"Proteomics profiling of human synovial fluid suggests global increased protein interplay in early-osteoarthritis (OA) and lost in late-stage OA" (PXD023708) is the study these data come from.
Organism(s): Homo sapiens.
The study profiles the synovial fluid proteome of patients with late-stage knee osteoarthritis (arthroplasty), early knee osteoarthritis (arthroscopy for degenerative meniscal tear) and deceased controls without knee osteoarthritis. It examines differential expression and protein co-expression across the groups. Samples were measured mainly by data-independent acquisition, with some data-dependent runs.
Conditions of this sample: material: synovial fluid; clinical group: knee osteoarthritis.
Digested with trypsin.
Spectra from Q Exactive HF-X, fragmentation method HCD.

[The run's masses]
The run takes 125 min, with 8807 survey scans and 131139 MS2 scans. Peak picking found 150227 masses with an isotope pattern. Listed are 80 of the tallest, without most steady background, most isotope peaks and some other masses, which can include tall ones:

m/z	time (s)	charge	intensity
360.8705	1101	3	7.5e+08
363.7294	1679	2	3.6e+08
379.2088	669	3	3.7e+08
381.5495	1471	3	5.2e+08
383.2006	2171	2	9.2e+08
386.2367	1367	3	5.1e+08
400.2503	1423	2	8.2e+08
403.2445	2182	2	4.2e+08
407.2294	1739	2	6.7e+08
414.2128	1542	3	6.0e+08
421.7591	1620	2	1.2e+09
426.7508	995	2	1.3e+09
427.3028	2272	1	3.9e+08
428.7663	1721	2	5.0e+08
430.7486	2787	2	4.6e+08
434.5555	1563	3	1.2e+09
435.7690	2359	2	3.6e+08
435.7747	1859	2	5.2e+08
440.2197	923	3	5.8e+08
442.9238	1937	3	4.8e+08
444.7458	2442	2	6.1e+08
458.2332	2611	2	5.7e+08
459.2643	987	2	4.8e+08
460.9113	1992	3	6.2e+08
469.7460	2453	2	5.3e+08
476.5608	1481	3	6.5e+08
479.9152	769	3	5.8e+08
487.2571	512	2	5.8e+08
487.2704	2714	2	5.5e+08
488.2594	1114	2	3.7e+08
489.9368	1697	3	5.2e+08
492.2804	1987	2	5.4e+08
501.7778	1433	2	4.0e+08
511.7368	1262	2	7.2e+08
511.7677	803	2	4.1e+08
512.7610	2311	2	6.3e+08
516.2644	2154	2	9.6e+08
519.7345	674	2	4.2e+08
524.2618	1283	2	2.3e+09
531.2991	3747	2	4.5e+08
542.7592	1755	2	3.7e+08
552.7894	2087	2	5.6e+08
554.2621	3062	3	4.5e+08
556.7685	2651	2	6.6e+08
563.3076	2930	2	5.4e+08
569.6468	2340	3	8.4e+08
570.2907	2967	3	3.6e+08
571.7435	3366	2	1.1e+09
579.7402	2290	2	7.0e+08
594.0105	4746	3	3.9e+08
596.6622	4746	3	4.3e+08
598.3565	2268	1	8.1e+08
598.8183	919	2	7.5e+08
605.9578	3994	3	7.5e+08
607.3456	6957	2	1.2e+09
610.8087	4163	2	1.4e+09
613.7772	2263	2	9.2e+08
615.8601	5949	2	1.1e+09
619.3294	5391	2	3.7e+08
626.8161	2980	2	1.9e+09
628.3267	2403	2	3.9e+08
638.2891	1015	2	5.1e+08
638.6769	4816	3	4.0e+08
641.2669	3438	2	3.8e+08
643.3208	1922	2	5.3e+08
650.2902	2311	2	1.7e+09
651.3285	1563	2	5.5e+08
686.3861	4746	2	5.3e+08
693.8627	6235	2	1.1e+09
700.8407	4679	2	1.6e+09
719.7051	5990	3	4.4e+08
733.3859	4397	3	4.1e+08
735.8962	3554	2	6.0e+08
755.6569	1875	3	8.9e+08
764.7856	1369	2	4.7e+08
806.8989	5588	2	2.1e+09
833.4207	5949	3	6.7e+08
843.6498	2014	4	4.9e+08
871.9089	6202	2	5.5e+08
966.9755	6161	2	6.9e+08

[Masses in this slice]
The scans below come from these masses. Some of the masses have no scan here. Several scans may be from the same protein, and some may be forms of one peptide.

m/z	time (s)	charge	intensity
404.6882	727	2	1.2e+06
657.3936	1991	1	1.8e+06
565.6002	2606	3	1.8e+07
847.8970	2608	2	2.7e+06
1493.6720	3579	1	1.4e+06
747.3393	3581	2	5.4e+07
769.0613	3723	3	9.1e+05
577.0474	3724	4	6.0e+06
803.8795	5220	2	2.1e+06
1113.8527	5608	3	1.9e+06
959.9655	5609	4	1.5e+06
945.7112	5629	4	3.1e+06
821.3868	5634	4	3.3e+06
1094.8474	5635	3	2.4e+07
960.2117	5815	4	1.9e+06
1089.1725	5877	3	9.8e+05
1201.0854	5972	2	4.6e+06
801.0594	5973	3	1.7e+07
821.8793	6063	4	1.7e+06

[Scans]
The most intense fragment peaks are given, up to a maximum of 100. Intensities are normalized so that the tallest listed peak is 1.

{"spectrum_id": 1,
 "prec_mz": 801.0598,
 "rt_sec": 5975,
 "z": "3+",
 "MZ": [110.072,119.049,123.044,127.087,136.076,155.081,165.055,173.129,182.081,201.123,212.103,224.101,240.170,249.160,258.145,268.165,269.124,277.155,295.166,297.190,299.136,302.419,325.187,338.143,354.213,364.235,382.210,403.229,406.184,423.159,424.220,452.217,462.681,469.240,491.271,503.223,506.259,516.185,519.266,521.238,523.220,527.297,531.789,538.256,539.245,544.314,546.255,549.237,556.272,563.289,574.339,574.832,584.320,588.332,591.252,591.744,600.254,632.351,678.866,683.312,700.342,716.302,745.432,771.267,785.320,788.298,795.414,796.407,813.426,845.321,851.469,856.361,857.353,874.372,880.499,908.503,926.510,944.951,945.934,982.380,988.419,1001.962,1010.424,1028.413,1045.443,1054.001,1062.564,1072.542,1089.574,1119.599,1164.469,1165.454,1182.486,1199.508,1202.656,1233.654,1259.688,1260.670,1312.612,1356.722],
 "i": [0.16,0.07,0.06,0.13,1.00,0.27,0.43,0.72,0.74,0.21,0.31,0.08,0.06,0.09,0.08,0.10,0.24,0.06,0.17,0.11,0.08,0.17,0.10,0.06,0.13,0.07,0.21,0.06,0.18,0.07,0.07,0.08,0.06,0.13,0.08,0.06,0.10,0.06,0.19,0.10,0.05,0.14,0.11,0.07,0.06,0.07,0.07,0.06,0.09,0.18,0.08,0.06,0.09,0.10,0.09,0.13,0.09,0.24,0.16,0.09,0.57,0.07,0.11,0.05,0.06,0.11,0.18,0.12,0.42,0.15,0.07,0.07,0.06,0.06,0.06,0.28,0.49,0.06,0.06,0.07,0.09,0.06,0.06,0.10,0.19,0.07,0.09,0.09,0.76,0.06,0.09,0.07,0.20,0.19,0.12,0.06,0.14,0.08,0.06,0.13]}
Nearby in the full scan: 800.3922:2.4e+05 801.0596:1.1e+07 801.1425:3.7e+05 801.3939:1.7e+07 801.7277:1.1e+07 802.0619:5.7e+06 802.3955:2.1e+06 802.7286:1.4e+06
Shortlist:
* SLGPNSC(+57.02)SANGPGLYLIHGPNLY: 0.99
Protein: Hemopexin (HPX, P02790)
Annotation: 110.072 is imm(H), 127.087 is int GP-28, 136.076 is imm(Y), 155.081 is int GP, 173.129 is a2, 182.081 is y1, 201.123 is b2, 212.103 is int PN, 258.145 is b3, 268.165 is int LGP, 269.124 is int GPN, 277.155 is y2-18, 295.166 is y2, 299.136 is int PNS, 325.187 is int PNL, 364.235 is int LIH, 382.210 is int LGPN, 406.184 is int HGPN, 452.217 is b5-17, 469.240 is b5, 506.259 is y4, 527.297 is int YLIH, 538.256 is b6-18, 539.245 is b6-17, 544.314 is int PGLYL, 546.255 is y5-17, 556.272 is b6, 563.289 is y5, 678.866 is y12^2+, 683.312 is y6-17, 700.342 is y6, 716.302 is b7, 785.320 is b8-18, 796.407 is y7-17, 813.426 is y7, 856.361 is b9-18, 857.353 is b9-17, 874.372 is b9, 926.510 is y8, 988.419 is b10, 1028.413 is b11-17, 1045.443 is b11, 1054.001 is b21^2+, 1072.542 is y9-17, 1089.574 is y9, 1182.486 is b13-17, 1199.508 is b13, 1202.656 is y10, 1259.688 is y11, 1356.722 is y12

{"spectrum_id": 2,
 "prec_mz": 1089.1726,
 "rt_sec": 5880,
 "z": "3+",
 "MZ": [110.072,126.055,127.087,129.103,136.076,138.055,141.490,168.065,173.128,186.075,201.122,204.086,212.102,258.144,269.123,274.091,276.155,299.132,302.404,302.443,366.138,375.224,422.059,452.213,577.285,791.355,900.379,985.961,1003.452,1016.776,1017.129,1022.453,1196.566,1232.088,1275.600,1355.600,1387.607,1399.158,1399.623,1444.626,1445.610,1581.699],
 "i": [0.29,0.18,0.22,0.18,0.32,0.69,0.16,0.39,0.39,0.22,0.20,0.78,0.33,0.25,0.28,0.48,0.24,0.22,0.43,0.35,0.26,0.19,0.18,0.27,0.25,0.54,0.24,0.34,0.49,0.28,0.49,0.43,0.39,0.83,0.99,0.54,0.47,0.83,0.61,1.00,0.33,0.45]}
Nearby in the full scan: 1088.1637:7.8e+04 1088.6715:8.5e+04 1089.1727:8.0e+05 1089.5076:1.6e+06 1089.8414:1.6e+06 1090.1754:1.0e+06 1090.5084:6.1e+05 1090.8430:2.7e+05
Shortlist:
* SLGPNSC(+57.02)SAN(-17.03)GPGLYLIHGPNLYC(+57.02)YSDVEK: 0.70
* none of these: 0.30
Protein: Hemopexin (HPX, P02790), if the peptide is right
Annotation: 110.072 is imm(H), 129.103 is y1-18, 136.076 is imm(Y), 173.128 is a2, 201.122 is b2, 212.102 is int PN, 258.144 is b3, 269.123 is int GPN, 276.155 is y2, 299.132 is int PNS, 375.224 is y3, 452.213 is b5-17, 577.285 is y5, 791.355 is y13^2+, 900.379 is y7, 985.961 is y16^2+, 1003.452 is y27^3+, 1196.566 is y21^2+, 1232.088 is y22^2+, 1275.600 is y23^2+, 1355.600 is y24^2+, 1387.607 is y11, 1399.158 is y25^2+, 1444.626 is y12, 1581.699 is y13

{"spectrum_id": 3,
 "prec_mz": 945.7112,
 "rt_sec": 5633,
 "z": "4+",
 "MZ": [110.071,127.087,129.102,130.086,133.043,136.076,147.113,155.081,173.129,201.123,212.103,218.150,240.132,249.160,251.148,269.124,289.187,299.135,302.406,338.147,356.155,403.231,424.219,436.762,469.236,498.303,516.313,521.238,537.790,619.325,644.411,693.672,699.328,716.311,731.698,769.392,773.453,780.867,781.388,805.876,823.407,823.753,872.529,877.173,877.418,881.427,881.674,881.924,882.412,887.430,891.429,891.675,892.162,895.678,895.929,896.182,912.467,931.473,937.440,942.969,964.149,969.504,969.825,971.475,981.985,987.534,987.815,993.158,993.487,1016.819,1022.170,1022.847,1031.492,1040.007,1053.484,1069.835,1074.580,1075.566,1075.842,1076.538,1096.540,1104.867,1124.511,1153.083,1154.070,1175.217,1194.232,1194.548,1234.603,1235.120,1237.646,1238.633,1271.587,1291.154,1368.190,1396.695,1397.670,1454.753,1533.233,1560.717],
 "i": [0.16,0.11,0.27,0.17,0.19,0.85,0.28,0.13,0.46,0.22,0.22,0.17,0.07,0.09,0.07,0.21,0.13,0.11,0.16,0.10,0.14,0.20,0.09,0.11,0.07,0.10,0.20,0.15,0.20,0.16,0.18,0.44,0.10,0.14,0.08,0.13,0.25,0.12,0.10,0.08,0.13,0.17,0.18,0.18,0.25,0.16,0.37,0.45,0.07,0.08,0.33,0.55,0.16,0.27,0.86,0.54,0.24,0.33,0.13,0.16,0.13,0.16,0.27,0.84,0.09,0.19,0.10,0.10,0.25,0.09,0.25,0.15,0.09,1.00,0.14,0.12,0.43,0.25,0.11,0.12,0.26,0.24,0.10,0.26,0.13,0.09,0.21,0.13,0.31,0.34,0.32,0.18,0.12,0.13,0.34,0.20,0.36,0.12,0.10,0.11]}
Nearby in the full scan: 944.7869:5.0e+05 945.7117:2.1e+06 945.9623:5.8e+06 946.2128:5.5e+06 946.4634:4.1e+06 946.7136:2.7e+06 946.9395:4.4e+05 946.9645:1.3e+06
Relative to scan 1, the neutral mass is about 1378.66 Da heavier. The peaks in common include that scan's b2, b5 and b7. Moved by the same mass, divided by the ion's charge: that scan's y1 to 1560.717 (y13 here), y12^2+ to 1368.190 (y24^2+ here).
Shortlist:
* SLGPNSC(+57.02)SANGPGLYLIHGPNLYC(+57.02)YSDVEKLNAAK: 0.99
Protein: Hemopexin (HPX, P02790)
Annotation: 110.071 is imm(H), 127.087 is int GP-28, 129.102 is y1-18, 130.086 is y1-17, 133.043 is imm(C(cam)), 136.076 is imm(Y), 147.113 is y1, 155.081 is int GP, 173.129 is a2, 201.123 is b2, 212.103 is int PN, 218.150 is y2, 240.132 is b3-18, 251.148 is int IH, 269.124 is int GPN, 289.187 is y3, 299.135 is int PNS, 356.155 is int GPNS, 403.231 is y4, 436.762 is y8^2+, 469.236 is b5, 516.313 is y5, 537.790 is y10^2+, 619.325 is y11^2+, 644.411 is y6, 693.672 is y18^3+, 699.328 is y12^2+, 716.311 is b7, 773.453 is y7, 780.867 is y13^2+, 823.407 is y21^3+, 872.529 is y8, 881.427 is y32^4+, 881.674 is y32^4+ 13C, 881.924 is y32^4+ 13C2, 895.678 is y33^4+, 895.929 is y33^4+ 13C, 896.182 is y33^4+ 13C2, 912.467 is y24^3+, 931.473 is y25^3+, 942.969 is y16^2+, 969.504 is y26^3+, 971.475 is y17^2+, 987.534 is y9, 993.158 is y27^3+, 993.487 is y27^3+ 13C, 1022.170 is y28^3+, 1031.492 is y18-17^2+, 1040.007 is y18^2+, 1074.580 is y10, 1096.540 is y19^2+, 1153.083 is y20^2+, 1234.603 is y21^2+, 1237.646 is y11, 1291.154 is y22^2+, 1368.190 is y24^2+, 1396.695 is y25^2+, 1397.670 is y12, 1560.717 is y13

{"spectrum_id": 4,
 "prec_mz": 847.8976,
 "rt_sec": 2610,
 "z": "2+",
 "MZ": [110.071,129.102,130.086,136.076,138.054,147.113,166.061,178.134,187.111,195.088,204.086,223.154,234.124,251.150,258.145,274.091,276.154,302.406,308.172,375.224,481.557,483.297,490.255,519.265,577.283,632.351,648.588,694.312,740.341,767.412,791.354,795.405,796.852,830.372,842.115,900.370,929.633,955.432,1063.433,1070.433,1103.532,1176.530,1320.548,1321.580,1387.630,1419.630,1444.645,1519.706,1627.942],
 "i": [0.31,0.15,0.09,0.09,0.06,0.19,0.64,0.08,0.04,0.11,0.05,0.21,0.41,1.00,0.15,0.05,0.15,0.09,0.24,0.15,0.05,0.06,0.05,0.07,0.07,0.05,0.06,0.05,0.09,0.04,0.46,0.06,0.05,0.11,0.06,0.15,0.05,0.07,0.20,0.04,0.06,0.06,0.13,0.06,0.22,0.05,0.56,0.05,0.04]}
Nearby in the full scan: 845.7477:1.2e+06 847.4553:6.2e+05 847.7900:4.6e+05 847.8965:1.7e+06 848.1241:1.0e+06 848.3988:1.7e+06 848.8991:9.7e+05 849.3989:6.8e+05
Shortlist:
* IHGPNLYC(+57.02)YSDVEK: 0.99
Protein: Hemopexin (HPX, P02790)
Annotation: 110.071 is imm(H), 129.102 is y1-18, 130.086 is y1-17, 136.076 is imm(Y), 147.113 is y1, 195.088 is int HG, 223.154 is a2, 251.150 is b2, 258.145 is y2-18, 276.154 is y2, 308.172 is b3, 375.224 is y3, 490.255 is y4, 519.265 is b5, 577.283 is y5, 632.351 is b6, 694.312 is y11^2+, 740.341 is y6, 791.354 is y13^2+, 795.405 is b7, 900.370 is y7, 955.432 is b8, 1063.433 is y8, 1176.530 is y9, 1320.548 is b11, 1387.630 is y11, 1419.630 is b12, 1444.645 is y12

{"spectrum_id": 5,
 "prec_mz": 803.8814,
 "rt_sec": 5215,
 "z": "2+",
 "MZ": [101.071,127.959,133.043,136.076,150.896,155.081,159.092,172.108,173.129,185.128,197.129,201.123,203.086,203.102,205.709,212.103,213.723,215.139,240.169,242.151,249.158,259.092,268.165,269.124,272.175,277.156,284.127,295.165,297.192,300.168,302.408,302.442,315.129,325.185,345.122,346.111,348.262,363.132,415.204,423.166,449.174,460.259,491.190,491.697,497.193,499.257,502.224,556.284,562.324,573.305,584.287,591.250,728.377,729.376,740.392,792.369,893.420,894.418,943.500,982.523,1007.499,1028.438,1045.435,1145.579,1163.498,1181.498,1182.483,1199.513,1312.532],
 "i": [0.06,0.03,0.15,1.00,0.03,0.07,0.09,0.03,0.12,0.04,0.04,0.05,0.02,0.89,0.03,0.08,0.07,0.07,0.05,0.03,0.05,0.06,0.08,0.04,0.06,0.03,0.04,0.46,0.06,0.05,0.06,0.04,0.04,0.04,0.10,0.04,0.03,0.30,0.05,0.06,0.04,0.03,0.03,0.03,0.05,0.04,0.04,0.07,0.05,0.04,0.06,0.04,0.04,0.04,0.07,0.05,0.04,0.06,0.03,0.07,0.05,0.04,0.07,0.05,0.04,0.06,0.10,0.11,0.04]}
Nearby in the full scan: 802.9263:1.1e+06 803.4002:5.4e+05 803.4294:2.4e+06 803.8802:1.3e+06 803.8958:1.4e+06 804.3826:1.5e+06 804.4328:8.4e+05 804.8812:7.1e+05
Compared with scan 1, the neutral mass is about 794.41 Da lighter. The peaks in common include that scan's b2, b11 and b13. Moved by the same mass: that scan's y9 to 295.165 (y2 here), y12 to 562.324 (y5 here).
Shortlist:
* SLGPNSC(+57.02)SANGPGLYL: 0.60
* none of these: 0.40
Protein: Hemopexin (HPX, P02790), if the peptide is right
Annotation: 133.043 is imm(C(cam)), 136.076 is imm(Y), 173.129 is a2, 201.123 is b2, 212.103 is int GPG, 268.165 is int LGP, 269.124 is int GPN, 277.156 is y2-18, 295.165 is y2, 325.185 is int GPGL, 562.324 is y5, 1045.435 is b11, 1181.498 is b13-18, 1182.483 is b13-17, 1199.513 is b13

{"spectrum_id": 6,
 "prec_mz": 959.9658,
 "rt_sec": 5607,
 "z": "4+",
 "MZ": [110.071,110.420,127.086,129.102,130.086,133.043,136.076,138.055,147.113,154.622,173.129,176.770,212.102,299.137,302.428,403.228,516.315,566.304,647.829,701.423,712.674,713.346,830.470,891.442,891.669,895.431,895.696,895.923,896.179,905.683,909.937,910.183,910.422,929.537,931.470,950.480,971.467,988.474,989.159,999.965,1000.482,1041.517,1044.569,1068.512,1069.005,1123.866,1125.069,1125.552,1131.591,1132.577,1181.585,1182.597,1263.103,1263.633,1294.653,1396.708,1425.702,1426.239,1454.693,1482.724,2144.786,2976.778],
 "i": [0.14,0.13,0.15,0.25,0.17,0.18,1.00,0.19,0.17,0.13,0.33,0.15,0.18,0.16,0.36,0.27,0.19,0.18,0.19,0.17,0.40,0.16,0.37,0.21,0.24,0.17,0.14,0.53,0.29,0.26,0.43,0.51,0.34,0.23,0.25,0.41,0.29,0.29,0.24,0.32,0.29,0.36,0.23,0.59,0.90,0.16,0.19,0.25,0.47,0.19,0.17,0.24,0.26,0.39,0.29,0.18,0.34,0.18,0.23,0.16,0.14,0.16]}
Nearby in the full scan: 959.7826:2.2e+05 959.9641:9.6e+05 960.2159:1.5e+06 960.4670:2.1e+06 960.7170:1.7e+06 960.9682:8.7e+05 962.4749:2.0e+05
Compared with scan 3, this peptide measures about 57.02 Da heavier. Recurring here: that scan's y1, y4 and y5. Shifted by that mass: scan 3's y6 to 701.423, y7 to 830.470, y8 to 929.537, y9 to 1044.569, y10 to 1131.591.
Shortlist:
* SLGPNSC(+57.02)SANGPGLYLIHGPNLYC(+57.02)YSDVEK(+57.02)LNAAK: 0.90
Protein: Hemopexin (HPX, P02790)
Annotation: 110.071 is imm(H), 129.102 is y1-18, 130.086 is y1-17, 133.043 is imm(C(cam)), 136.076 is imm(Y), 147.113 is y1, 173.129 is a2, 212.102 is int PN, 403.228 is y4, 516.315 is y5, 566.304 is y10^2+, 647.829 is y11^2+, 701.423 is y6, 712.674 is y18^3+, 830.470 is y7, 909.937 is y33^4+, 910.183 is y33^4+ 13C, 929.537 is y8, 931.470 is y24^3+, 950.480 is y25^3+, 971.467 is y16^2+, 988.474 is b20-17^2+, 999.965 is y17^2+, 1044.569 is y9, 1068.512 is y18^2+, 1069.005 is y18^2+ 13C, 1125.069 is y19^2+, 1131.591 is y10, 1181.585 is y20^2+, 1263.103 is b24-18^2+, 1294.653 is y11, 1396.708 is y24^2+, 1454.693 is y12

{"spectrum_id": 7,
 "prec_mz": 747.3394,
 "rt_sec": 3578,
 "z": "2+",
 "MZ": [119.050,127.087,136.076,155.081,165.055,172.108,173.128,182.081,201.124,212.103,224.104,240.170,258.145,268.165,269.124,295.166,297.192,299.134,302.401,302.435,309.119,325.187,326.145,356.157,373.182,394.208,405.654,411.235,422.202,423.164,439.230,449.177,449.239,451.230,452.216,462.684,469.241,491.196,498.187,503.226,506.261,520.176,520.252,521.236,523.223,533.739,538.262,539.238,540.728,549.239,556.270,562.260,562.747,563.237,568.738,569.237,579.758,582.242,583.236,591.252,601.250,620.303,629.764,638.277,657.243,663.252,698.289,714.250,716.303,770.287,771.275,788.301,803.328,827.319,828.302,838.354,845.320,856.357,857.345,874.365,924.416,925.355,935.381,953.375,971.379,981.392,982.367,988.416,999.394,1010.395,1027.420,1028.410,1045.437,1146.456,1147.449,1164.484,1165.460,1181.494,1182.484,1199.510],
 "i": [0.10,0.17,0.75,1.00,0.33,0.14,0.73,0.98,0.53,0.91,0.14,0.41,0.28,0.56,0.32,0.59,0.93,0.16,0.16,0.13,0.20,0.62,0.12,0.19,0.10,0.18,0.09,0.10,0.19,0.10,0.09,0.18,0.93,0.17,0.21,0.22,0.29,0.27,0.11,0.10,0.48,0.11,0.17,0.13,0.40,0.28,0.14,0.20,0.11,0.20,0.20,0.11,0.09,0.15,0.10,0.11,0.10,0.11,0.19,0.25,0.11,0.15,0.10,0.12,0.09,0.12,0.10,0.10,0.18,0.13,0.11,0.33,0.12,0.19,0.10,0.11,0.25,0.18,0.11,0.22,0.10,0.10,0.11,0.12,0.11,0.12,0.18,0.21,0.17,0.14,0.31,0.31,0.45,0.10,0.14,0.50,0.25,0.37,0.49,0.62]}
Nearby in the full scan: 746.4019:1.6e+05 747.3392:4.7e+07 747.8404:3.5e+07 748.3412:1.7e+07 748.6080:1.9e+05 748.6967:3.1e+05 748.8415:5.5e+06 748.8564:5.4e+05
Against scan 1, this peptide measures about 907.49 Da lighter. The peaks in common include that scan's b6, b7, b9, b10, b11, b13, y1 and y2. Shifted by that mass: scan 1's y12 to 449.239 (y4 here).
Shortlist:
* SLGPNSC(+57.02)SANGPGLY: 0.99
Protein: Hemopexin (HPX, P02790)
Annotation: 127.087 is int GP-28, 136.076 is imm(Y), 155.081 is int GP, 173.128 is a2, 182.081 is y1, 201.124 is b2, 212.103 is int PN, 258.145 is b3, 268.165 is int LGP, 269.124 is int GPN, 295.166 is y2, 299.134 is int PNS, 325.187 is int GPGL, 326.145 is int NGPG, 356.157 is int GPNS, 449.239 is y4, 451.230 is b5-18, 452.216 is b5-17, 469.241 is b5, 506.261 is y5, 538.262 is b6-18, 556.270 is b6, 620.303 is y6, 698.289 is b7-18, 716.303 is b7, 803.328 is b8, 856.357 is b9-18, 857.345 is b9-17, 874.365 is b9, 971.379 is b10-17, 988.416 is b10, 1027.420 is b11-18, 1028.410 is b11-17, 1045.437 is b11, 1181.494 is b13-18, 1182.484 is b13-17, 1199.510 is b13

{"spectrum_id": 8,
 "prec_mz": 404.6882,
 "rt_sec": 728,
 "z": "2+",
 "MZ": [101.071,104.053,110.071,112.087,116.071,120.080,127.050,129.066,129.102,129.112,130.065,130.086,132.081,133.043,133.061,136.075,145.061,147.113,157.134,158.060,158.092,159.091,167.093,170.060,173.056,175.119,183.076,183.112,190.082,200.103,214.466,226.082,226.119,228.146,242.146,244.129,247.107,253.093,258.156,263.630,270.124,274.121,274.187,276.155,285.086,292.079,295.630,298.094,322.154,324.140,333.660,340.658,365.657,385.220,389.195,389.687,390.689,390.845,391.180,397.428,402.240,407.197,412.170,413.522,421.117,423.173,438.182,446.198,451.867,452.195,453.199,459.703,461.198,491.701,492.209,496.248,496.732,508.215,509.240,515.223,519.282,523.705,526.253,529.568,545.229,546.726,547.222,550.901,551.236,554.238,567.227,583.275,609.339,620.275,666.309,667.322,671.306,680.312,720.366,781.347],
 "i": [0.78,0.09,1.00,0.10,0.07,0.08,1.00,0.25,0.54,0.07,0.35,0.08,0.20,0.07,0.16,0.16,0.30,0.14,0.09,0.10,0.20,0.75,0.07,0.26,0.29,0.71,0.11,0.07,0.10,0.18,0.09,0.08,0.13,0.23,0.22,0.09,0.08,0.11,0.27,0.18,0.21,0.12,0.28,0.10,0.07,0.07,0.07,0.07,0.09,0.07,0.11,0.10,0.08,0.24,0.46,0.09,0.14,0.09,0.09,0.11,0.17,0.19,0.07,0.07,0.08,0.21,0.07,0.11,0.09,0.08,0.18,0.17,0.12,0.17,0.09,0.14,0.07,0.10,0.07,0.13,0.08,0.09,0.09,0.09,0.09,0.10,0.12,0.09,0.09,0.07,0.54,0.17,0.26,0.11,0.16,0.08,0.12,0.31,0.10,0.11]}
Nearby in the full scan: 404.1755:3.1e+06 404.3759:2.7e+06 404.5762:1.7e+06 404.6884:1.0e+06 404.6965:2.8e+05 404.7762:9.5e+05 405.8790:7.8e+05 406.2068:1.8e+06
Shortlist:
* GALC(+57.02)MEK: 0.65
* none of these: 0.35
Protein: Hemopexin (HPX, P02790), if the peptide is right
Annotation: 101.071 is a2, 104.053 is imm(M), 129.066 is b2, 129.102 is y1-18, 130.086 is y1-17, 133.043 is imm(C(cam)), 147.113 is y1, 242.146 is b3, 276.155 is y2, 340.658 is y5^2+, 407.197 is y3, 567.227 is y4, 680.312 is y5

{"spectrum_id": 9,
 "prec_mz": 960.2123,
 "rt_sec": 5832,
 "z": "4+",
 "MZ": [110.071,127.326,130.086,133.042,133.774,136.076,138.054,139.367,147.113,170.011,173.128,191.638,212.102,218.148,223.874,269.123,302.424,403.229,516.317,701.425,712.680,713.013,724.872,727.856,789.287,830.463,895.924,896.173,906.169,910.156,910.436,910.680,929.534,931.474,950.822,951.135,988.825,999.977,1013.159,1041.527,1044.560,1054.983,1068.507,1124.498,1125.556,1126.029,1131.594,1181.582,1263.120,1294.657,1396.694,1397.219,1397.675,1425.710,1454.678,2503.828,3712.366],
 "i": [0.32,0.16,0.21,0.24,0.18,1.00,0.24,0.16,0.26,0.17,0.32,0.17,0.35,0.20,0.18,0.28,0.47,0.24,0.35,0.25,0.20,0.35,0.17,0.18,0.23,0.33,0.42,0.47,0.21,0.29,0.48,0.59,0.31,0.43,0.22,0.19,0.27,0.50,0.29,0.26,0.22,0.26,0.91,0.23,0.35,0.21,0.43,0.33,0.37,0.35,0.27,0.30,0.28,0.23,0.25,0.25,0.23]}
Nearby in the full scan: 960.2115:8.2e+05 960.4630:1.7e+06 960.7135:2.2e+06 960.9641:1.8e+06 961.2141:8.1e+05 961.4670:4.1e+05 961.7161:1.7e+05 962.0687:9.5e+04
Shortlist: unassigned

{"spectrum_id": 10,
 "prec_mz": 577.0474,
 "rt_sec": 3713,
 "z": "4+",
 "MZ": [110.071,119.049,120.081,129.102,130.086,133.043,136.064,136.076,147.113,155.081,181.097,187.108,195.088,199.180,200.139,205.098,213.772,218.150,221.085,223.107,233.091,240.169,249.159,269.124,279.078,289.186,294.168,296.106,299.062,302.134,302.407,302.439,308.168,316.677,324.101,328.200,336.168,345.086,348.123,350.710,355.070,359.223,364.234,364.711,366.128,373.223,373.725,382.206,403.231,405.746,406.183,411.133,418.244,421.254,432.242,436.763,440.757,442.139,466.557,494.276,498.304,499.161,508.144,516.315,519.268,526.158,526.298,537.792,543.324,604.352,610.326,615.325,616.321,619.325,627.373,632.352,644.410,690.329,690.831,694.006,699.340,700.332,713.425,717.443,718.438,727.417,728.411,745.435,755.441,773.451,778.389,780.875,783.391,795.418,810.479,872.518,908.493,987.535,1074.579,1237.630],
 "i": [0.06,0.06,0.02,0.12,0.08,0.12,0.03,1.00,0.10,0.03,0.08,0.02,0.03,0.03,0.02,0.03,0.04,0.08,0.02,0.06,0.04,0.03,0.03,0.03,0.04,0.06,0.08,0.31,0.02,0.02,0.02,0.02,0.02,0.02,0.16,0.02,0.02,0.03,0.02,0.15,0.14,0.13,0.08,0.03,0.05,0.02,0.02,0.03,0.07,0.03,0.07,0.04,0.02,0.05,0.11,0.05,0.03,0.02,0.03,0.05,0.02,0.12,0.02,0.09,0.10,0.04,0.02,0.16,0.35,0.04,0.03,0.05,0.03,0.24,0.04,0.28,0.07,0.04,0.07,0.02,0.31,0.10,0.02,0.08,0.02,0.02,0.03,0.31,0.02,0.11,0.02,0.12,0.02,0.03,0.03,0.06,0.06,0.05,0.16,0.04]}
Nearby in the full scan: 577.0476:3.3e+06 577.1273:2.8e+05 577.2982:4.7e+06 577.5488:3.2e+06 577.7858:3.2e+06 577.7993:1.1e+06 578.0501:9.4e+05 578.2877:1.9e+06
Relative to scan 3, this peptide measures about 1474.66 Da lighter. Recurring here: that scan's y8, y8^2+, y10, y10^2+, y11, y11^2+, y12^2+ and y13^2+.
Shortlist:
* LIHGPNLYC(+57.02)YSDVEKLNAAK: 0.99
Protein: Hemopexin (HPX, P02790)
Annotation: 110.071 is imm(H), 129.102 is y1-18, 130.086 is y1-17, 133.043 is imm(C(cam)), 136.076 is imm(Y), 147.113 is y1, 155.081 is int GP, 195.088 is int HG, 199.180 is a2, 200.139 is y2-18, 218.150 is y2, 269.124 is int GPN, 289.186 is y3, 296.106 is int YC(+57.02)-28, 302.134 is int SDV, 308.168 is b6-17^2+, 316.677 is b6^2+, 324.101 is int YC(+57.02), 364.234 is b3, 364.711 is b7-17^2+, 366.128 is int YSD, 373.223 is b7^2+, 382.206 is int GPNL, 403.231 is y4, 406.183 is int HGPN, 411.133 is int C(+57.02)YS, 421.254 is b4, 436.763 is y8^2+, 466.557 is y12^3+, 494.276 is y9^2+, 516.315 is y5, 526.158 is int C(+57.02)YSD, 537.792 is y10^2+, 604.352 is a6, 615.325 is b6-17, 619.325 is y11^2+, 632.352 is b6, 644.410 is y6, 690.329 is y12-18^2+, 690.831 is y12-17^2+, 699.340 is y12^2+, 717.443 is a7, 727.417 is b7-18, 728.411 is b7-17, 745.435 is b7, 755.441 is y7-18, 773.451 is y7, 780.875 is y13^2+, 872.518 is y8, 908.493 is b8, 1074.579 is y10, 1237.630 is y11

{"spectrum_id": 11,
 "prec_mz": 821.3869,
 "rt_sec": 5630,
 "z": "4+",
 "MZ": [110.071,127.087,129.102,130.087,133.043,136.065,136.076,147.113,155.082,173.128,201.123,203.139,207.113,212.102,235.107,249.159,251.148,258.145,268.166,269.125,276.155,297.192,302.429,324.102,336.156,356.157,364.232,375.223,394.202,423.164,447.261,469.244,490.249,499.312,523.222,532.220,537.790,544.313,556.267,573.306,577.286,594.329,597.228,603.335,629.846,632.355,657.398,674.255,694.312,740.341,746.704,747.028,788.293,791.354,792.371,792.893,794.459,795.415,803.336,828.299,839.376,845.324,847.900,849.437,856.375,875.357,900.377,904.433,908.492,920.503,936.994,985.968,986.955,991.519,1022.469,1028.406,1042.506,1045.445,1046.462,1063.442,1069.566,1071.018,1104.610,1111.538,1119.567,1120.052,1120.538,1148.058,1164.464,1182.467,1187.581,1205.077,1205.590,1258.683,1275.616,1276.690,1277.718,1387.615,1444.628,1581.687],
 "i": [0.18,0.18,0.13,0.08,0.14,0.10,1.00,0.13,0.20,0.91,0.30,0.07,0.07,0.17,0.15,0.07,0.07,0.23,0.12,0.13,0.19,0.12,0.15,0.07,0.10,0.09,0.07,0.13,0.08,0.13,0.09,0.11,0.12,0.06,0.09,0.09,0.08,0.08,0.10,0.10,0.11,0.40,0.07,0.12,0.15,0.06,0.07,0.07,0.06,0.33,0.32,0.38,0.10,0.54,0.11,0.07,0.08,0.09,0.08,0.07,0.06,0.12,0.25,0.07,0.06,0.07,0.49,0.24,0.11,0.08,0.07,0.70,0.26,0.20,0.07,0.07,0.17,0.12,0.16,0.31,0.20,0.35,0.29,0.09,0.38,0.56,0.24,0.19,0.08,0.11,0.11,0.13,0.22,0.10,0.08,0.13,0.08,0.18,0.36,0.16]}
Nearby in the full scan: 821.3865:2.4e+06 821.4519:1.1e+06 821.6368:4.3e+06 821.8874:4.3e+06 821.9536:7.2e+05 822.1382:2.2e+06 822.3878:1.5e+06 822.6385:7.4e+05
Against scan 3, the neutral mass is about 497.30 Da lighter. Shared peaks include that scan's b2, b5 and y1. Moved by the same mass: scan 3's y7 to 276.155 (y2 here), y8 to 375.223 (y3 here), y9 to 490.249 (y4 here), y10 to 577.286 (y5 here), y11 to 740.341 (y6 here).
Shortlist:
* SLGPNSC(+57.02)SANGPGLYLIHGPNLYC(+57.02)YSDVEK: 0.99
Protein: Hemopexin (HPX, P02790)
Annotation: 110.071 is imm(H), 127.087 is int GP-28, 129.102 is y1-18, 130.087 is y1-17, 133.043 is imm(C(cam)), 136.076 is imm(Y), 147.113 is y1, 155.082 is int GP, 173.128 is a2, 201.123 is b2, 212.102 is int PN, 251.148 is int IH, 258.145 is b3, 268.166 is int LGP, 269.125 is int GPN, 276.155 is y2, 324.102 is int YC(+57.02), 356.157 is int GPNS, 364.232 is int LIH, 375.223 is y3, 447.261 is int GLYL, 469.244 is b5, 490.249 is y4, 523.222 is y8-18^2+, 532.220 is y8^2+, 544.313 is int PGLYL, 556.267 is b6, 577.286 is y5, 657.398 is int PGLYLI, 694.312 is y11^2+, 740.341 is y6, 746.704 is y19^3+, 791.354 is y13^2+, 803.336 is b8, 839.376 is y14-17^2+, 847.900 is y14^2+, 856.375 is b9-18, 900.377 is y7, 904.433 is y15^2+, 985.968 is y16^2+, 1028.406 is b11-17, 1042.506 is y17^2+, 1045.445 is b11, 1063.442 is y8, 1071.018 is y18^2+, 1119.567 is y19^2+, 1148.058 is y20^2+, 1182.467 is b13-17, 1205.077 is y21^2+, 1275.616 is y23-17^2+, 1387.615 is y11, 1444.628 is y12, 1581.687 is y13

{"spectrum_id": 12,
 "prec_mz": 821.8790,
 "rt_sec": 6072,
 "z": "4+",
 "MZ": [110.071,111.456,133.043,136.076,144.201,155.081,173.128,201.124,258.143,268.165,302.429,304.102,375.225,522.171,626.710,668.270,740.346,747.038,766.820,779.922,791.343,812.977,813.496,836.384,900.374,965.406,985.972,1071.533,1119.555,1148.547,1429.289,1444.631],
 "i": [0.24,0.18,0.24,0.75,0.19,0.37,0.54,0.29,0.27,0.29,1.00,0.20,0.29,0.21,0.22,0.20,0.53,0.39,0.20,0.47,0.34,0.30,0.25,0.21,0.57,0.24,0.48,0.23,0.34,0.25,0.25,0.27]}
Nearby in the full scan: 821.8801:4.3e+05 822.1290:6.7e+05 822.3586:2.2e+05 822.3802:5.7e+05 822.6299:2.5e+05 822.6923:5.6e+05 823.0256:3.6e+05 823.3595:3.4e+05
Against scan 11, the neutral mass is about 1.97 Da heavier. The peaks in common include scan 11's b3, y3, y6, y7, y12, y13^2+, y16^2+ and y19^2+.
Shortlist:
* SLGPN(+0.98)SC(+57.02)SAN(+0.98)GPGLYLIHGPNLYC(+57.02)YSDVEK: 0.70
* none of these: 0.30
Protein: Hemopexin (HPX, P02790), if the peptide is right
Annotation: 110.071 is imm(H), 133.043 is imm(C(cam)), 136.076 is imm(Y), 155.081 is int GP, 173.128 is a2, 201.124 is b2, 258.143 is b3, 268.165 is int LGP, 375.225 is y3, 740.346 is y6, 791.343 is y13^2+, 900.374 is y7, 985.972 is y16^2+, 1119.555 is y19^2+, 1444.631 is y12

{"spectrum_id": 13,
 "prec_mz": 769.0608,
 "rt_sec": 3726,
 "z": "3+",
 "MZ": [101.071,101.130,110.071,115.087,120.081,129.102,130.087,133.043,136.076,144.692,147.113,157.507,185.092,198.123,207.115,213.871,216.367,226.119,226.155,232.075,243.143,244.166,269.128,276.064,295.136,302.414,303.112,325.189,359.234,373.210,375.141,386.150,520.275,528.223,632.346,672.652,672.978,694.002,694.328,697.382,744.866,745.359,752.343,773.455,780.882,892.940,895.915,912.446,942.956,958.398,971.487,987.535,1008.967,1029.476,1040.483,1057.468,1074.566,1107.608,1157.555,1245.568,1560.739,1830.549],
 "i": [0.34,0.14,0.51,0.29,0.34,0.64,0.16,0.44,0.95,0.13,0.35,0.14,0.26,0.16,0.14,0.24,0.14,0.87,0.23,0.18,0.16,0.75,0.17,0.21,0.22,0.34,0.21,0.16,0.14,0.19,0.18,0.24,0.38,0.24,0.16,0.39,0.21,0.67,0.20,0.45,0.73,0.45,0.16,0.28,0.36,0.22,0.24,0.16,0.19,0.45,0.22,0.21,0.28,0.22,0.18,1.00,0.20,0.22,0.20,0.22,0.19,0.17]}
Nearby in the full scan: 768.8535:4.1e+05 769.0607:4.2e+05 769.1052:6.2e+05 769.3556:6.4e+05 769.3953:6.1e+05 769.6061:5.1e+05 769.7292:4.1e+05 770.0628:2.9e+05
The same neutral mass as scan 10, in a different charge state and at about the same time. Recurring here: that scan's b6, y1, y7, y10 and y13^2+.
Shortlist:
* LIHGPNLYC(+57.02)YSDVEKLNAAK: 0.90
Protein: Hemopexin (HPX, P02790)
Annotation: 110.071 is imm(H), 129.102 is y1-18, 130.087 is y1-17, 133.043 is imm(C(cam)), 136.076 is imm(Y), 147.113 is y1, 325.189 is int PNL, 632.346 is b6, 773.455 is y7, 780.882 is y13^2+, 942.956 is y16^2+, 971.487 is y17^2+, 987.535 is y9, 1074.566 is y10, 1560.739 is y13

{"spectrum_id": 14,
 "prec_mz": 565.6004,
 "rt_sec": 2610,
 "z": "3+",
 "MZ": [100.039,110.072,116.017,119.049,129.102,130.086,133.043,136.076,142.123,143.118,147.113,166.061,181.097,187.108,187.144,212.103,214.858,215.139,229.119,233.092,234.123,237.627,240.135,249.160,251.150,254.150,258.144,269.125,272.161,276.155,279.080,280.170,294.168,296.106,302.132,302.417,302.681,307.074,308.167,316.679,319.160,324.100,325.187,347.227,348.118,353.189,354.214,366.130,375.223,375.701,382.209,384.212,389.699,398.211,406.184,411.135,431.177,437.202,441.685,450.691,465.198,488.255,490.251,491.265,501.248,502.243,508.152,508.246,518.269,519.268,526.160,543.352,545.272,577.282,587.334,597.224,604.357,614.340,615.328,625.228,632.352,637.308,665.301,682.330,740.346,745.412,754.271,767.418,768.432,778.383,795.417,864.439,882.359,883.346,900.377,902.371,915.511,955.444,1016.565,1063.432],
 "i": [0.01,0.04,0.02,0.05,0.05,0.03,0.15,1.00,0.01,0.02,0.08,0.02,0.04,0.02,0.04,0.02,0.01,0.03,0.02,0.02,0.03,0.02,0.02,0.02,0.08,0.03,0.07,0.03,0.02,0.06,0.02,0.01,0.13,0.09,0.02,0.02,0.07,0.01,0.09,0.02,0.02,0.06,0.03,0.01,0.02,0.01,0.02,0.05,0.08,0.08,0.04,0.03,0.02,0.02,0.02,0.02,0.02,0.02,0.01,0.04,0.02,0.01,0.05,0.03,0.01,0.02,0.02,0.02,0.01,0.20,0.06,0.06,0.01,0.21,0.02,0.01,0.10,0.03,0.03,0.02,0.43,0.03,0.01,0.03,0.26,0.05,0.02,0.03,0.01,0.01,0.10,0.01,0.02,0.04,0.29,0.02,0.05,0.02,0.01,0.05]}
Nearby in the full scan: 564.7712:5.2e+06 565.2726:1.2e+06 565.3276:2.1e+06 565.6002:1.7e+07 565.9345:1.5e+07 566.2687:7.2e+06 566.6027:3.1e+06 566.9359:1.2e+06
The same neutral mass as scan 4, in a different charge state and at about the same time. Recurring here: scan 4's y1, y2, y3, y4, y5, y6, y7 and y8.
Shortlist:
* IHGPNLYC(+57.02)YSDVEK: 0.99
Protein: Hemopexin (HPX, P02790)
Annotation: 110.072 is imm(H), 129.102 is y1-18, 130.086 is y1-17, 133.043 is imm(C(cam)), 136.076 is imm(Y), 147.113 is y1, 212.103 is int PN, 229.119 is int VE, 251.150 is b2, 258.144 is y2-18, 269.125 is int GPN, 276.155 is y2, 296.106 is int YC(+57.02)-28, 302.132 is int SDV, 316.679 is b6^2+, 324.100 is int YC(+57.02), 325.187 is int PNL, 348.118 is int YSD-18, 366.130 is int YSD, 375.223 is y3, 382.209 is int GPNL, 389.699 is b7-17^2+, 398.211 is b7^2+, 406.184 is int HGPN, 411.135 is int C(+57.02)YS, 431.177 is int SDVE, 441.685 is y7-18^2+, 450.691 is y7^2+, 465.198 is int YSDV, 490.251 is y4, 502.243 is b5-17, 519.268 is b5, 526.160 is int C(+57.02)YSD, 577.282 is y5, 604.357 is a6, 614.340 is b6-18, 615.328 is b6-17, 632.352 is b6, 740.346 is y6, 767.418 is a7, 778.383 is b7-17, 795.417 is b7, 882.359 is y7-18, 883.346 is y7-17, 900.377 is y7, 955.444 is b8, 1063.432 is y8

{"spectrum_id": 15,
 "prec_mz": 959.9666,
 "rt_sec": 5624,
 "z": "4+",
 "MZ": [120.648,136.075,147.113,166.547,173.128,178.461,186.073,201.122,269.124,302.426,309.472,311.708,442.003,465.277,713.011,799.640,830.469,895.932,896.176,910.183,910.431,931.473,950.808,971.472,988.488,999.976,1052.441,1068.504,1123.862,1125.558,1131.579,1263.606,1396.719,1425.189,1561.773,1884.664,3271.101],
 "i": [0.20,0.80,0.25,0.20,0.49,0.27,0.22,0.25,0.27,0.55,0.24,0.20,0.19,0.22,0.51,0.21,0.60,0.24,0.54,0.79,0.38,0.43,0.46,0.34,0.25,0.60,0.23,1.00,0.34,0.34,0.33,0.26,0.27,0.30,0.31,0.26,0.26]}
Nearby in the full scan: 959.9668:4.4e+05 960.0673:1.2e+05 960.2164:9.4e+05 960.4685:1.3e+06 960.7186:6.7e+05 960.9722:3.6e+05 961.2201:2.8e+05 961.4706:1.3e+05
Shortlist:
* SLGPNSC(+57.02)SANGPGLYLIHGPNLYC(+57.02)YSDVEK(+57.02)LNAAK: 0.35
* none of these: 0.65
Protein: Hemopexin (HPX, P02790), if the peptide is right
Annotation: 136.075 is imm(Y), 147.113 is y1, 173.128 is a2, 201.122 is b2, 269.124 is int GPN, 465.277 is y8^2+, 830.469 is y7, 931.473 is y24^3+, 971.472 is y16^2+, 988.488 is y26^3+, 999.976 is y17^2+, 1068.504 is y18^2+, 1131.579 is y10, 1396.719 is y24^2+

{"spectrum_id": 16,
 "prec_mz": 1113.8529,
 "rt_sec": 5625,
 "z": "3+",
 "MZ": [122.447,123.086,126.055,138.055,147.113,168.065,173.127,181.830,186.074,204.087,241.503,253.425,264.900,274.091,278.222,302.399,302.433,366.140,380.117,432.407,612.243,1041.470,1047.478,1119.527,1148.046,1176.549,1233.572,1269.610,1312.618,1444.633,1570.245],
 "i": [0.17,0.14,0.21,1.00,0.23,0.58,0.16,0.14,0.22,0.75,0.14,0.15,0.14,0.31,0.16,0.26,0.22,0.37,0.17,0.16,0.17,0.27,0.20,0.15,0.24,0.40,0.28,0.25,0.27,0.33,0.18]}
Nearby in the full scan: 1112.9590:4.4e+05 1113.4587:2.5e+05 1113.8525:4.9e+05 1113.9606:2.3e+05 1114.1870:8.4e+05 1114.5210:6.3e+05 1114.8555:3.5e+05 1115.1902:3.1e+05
Shortlist:
* SLGPNSC(+57.02)SANGPGLYLIH(+57.02)GPNLYC(+57.02)YSDVEK: 0.30
* none of these: 0.70
Protein: Hemopexin (HPX, P02790), if the peptide is right
Annotation: 147.113 is y1, 173.127 is a2, 1148.046 is y19^2+, 1176.549 is y20^2+, 1233.572 is y21^2+, 1312.618 is b14, 1444.633 is y12, 1570.245 is y28^2+

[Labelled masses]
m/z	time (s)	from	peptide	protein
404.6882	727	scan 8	GALC(+57.02)MEK (uncertain)	HPX, if the peptide is right
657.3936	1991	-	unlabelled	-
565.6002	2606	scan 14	IHGPNLYC(+57.02)YSDVEK	HPX
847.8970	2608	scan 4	IHGPNLYC(+57.02)YSDVEK	HPX
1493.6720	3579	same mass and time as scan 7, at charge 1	SLGPNSC(+57.02)SANGPGLY	HPX
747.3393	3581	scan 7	SLGPNSC(+57.02)SANGPGLY	HPX
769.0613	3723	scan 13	LIHGPNLYC(+57.02)YSDVEKLNAAK	HPX
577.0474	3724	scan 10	LIHGPNLYC(+57.02)YSDVEKLNAAK	HPX
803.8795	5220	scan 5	SLGPNSC(+57.02)SANGPGLYL (uncertain)	HPX, if the peptide is right
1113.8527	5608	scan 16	SLGPNSC(+57.02)SANGPGLYLIH(+57.02)GPNLYC(+57.02)YSDVEK (only a guess)	HPX, if the peptide is right
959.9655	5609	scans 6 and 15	SLGPNSC(+57.02)SANGPGLYLIHGPNLYC(+57.02)YSDVEK(+57.02)LNAAK	HPX
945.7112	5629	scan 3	SLGPNSC(+57.02)SANGPGLYLIHGPNLYC(+57.02)YSDVEKLNAAK	HPX
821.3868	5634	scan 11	SLGPNSC(+57.02)SANGPGLYLIHGPNLYC(+57.02)YSDVEK	HPX
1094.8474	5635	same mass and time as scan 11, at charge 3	SLGPNSC(+57.02)SANGPGLYLIHGPNLYC(+57.02)YSDVEK	HPX
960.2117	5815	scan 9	unlabelled	-
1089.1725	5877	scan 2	SLGPNSC(+57.02)SAN(-17.03)GPGLYLIHGPNLYC(+57.02)YSDVEK (uncertain)	HPX, if the peptide is right
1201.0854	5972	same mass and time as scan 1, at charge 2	SLGPNSC(+57.02)SANGPGLYLIHGPNLY	HPX
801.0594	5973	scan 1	SLGPNSC(+57.02)SANGPGLYLIHGPNLY	HPX
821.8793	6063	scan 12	SLGPN(+0.98)SC(+57.02)SAN(+0.98)GPGLYLIHGPNLYC(+57.02)YSDVEK (uncertain)	HPX, if the peptide is right

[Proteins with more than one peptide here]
- Scans 1, 3, 4, 6, 7, 10, 11, 13 and 14: 6 peptides of Hemopexin (HPX, P02790). These scans cover residues 412-446 of its 462 residues. Scans 2, 5, 8, 12, 15 and 16 may belong here too.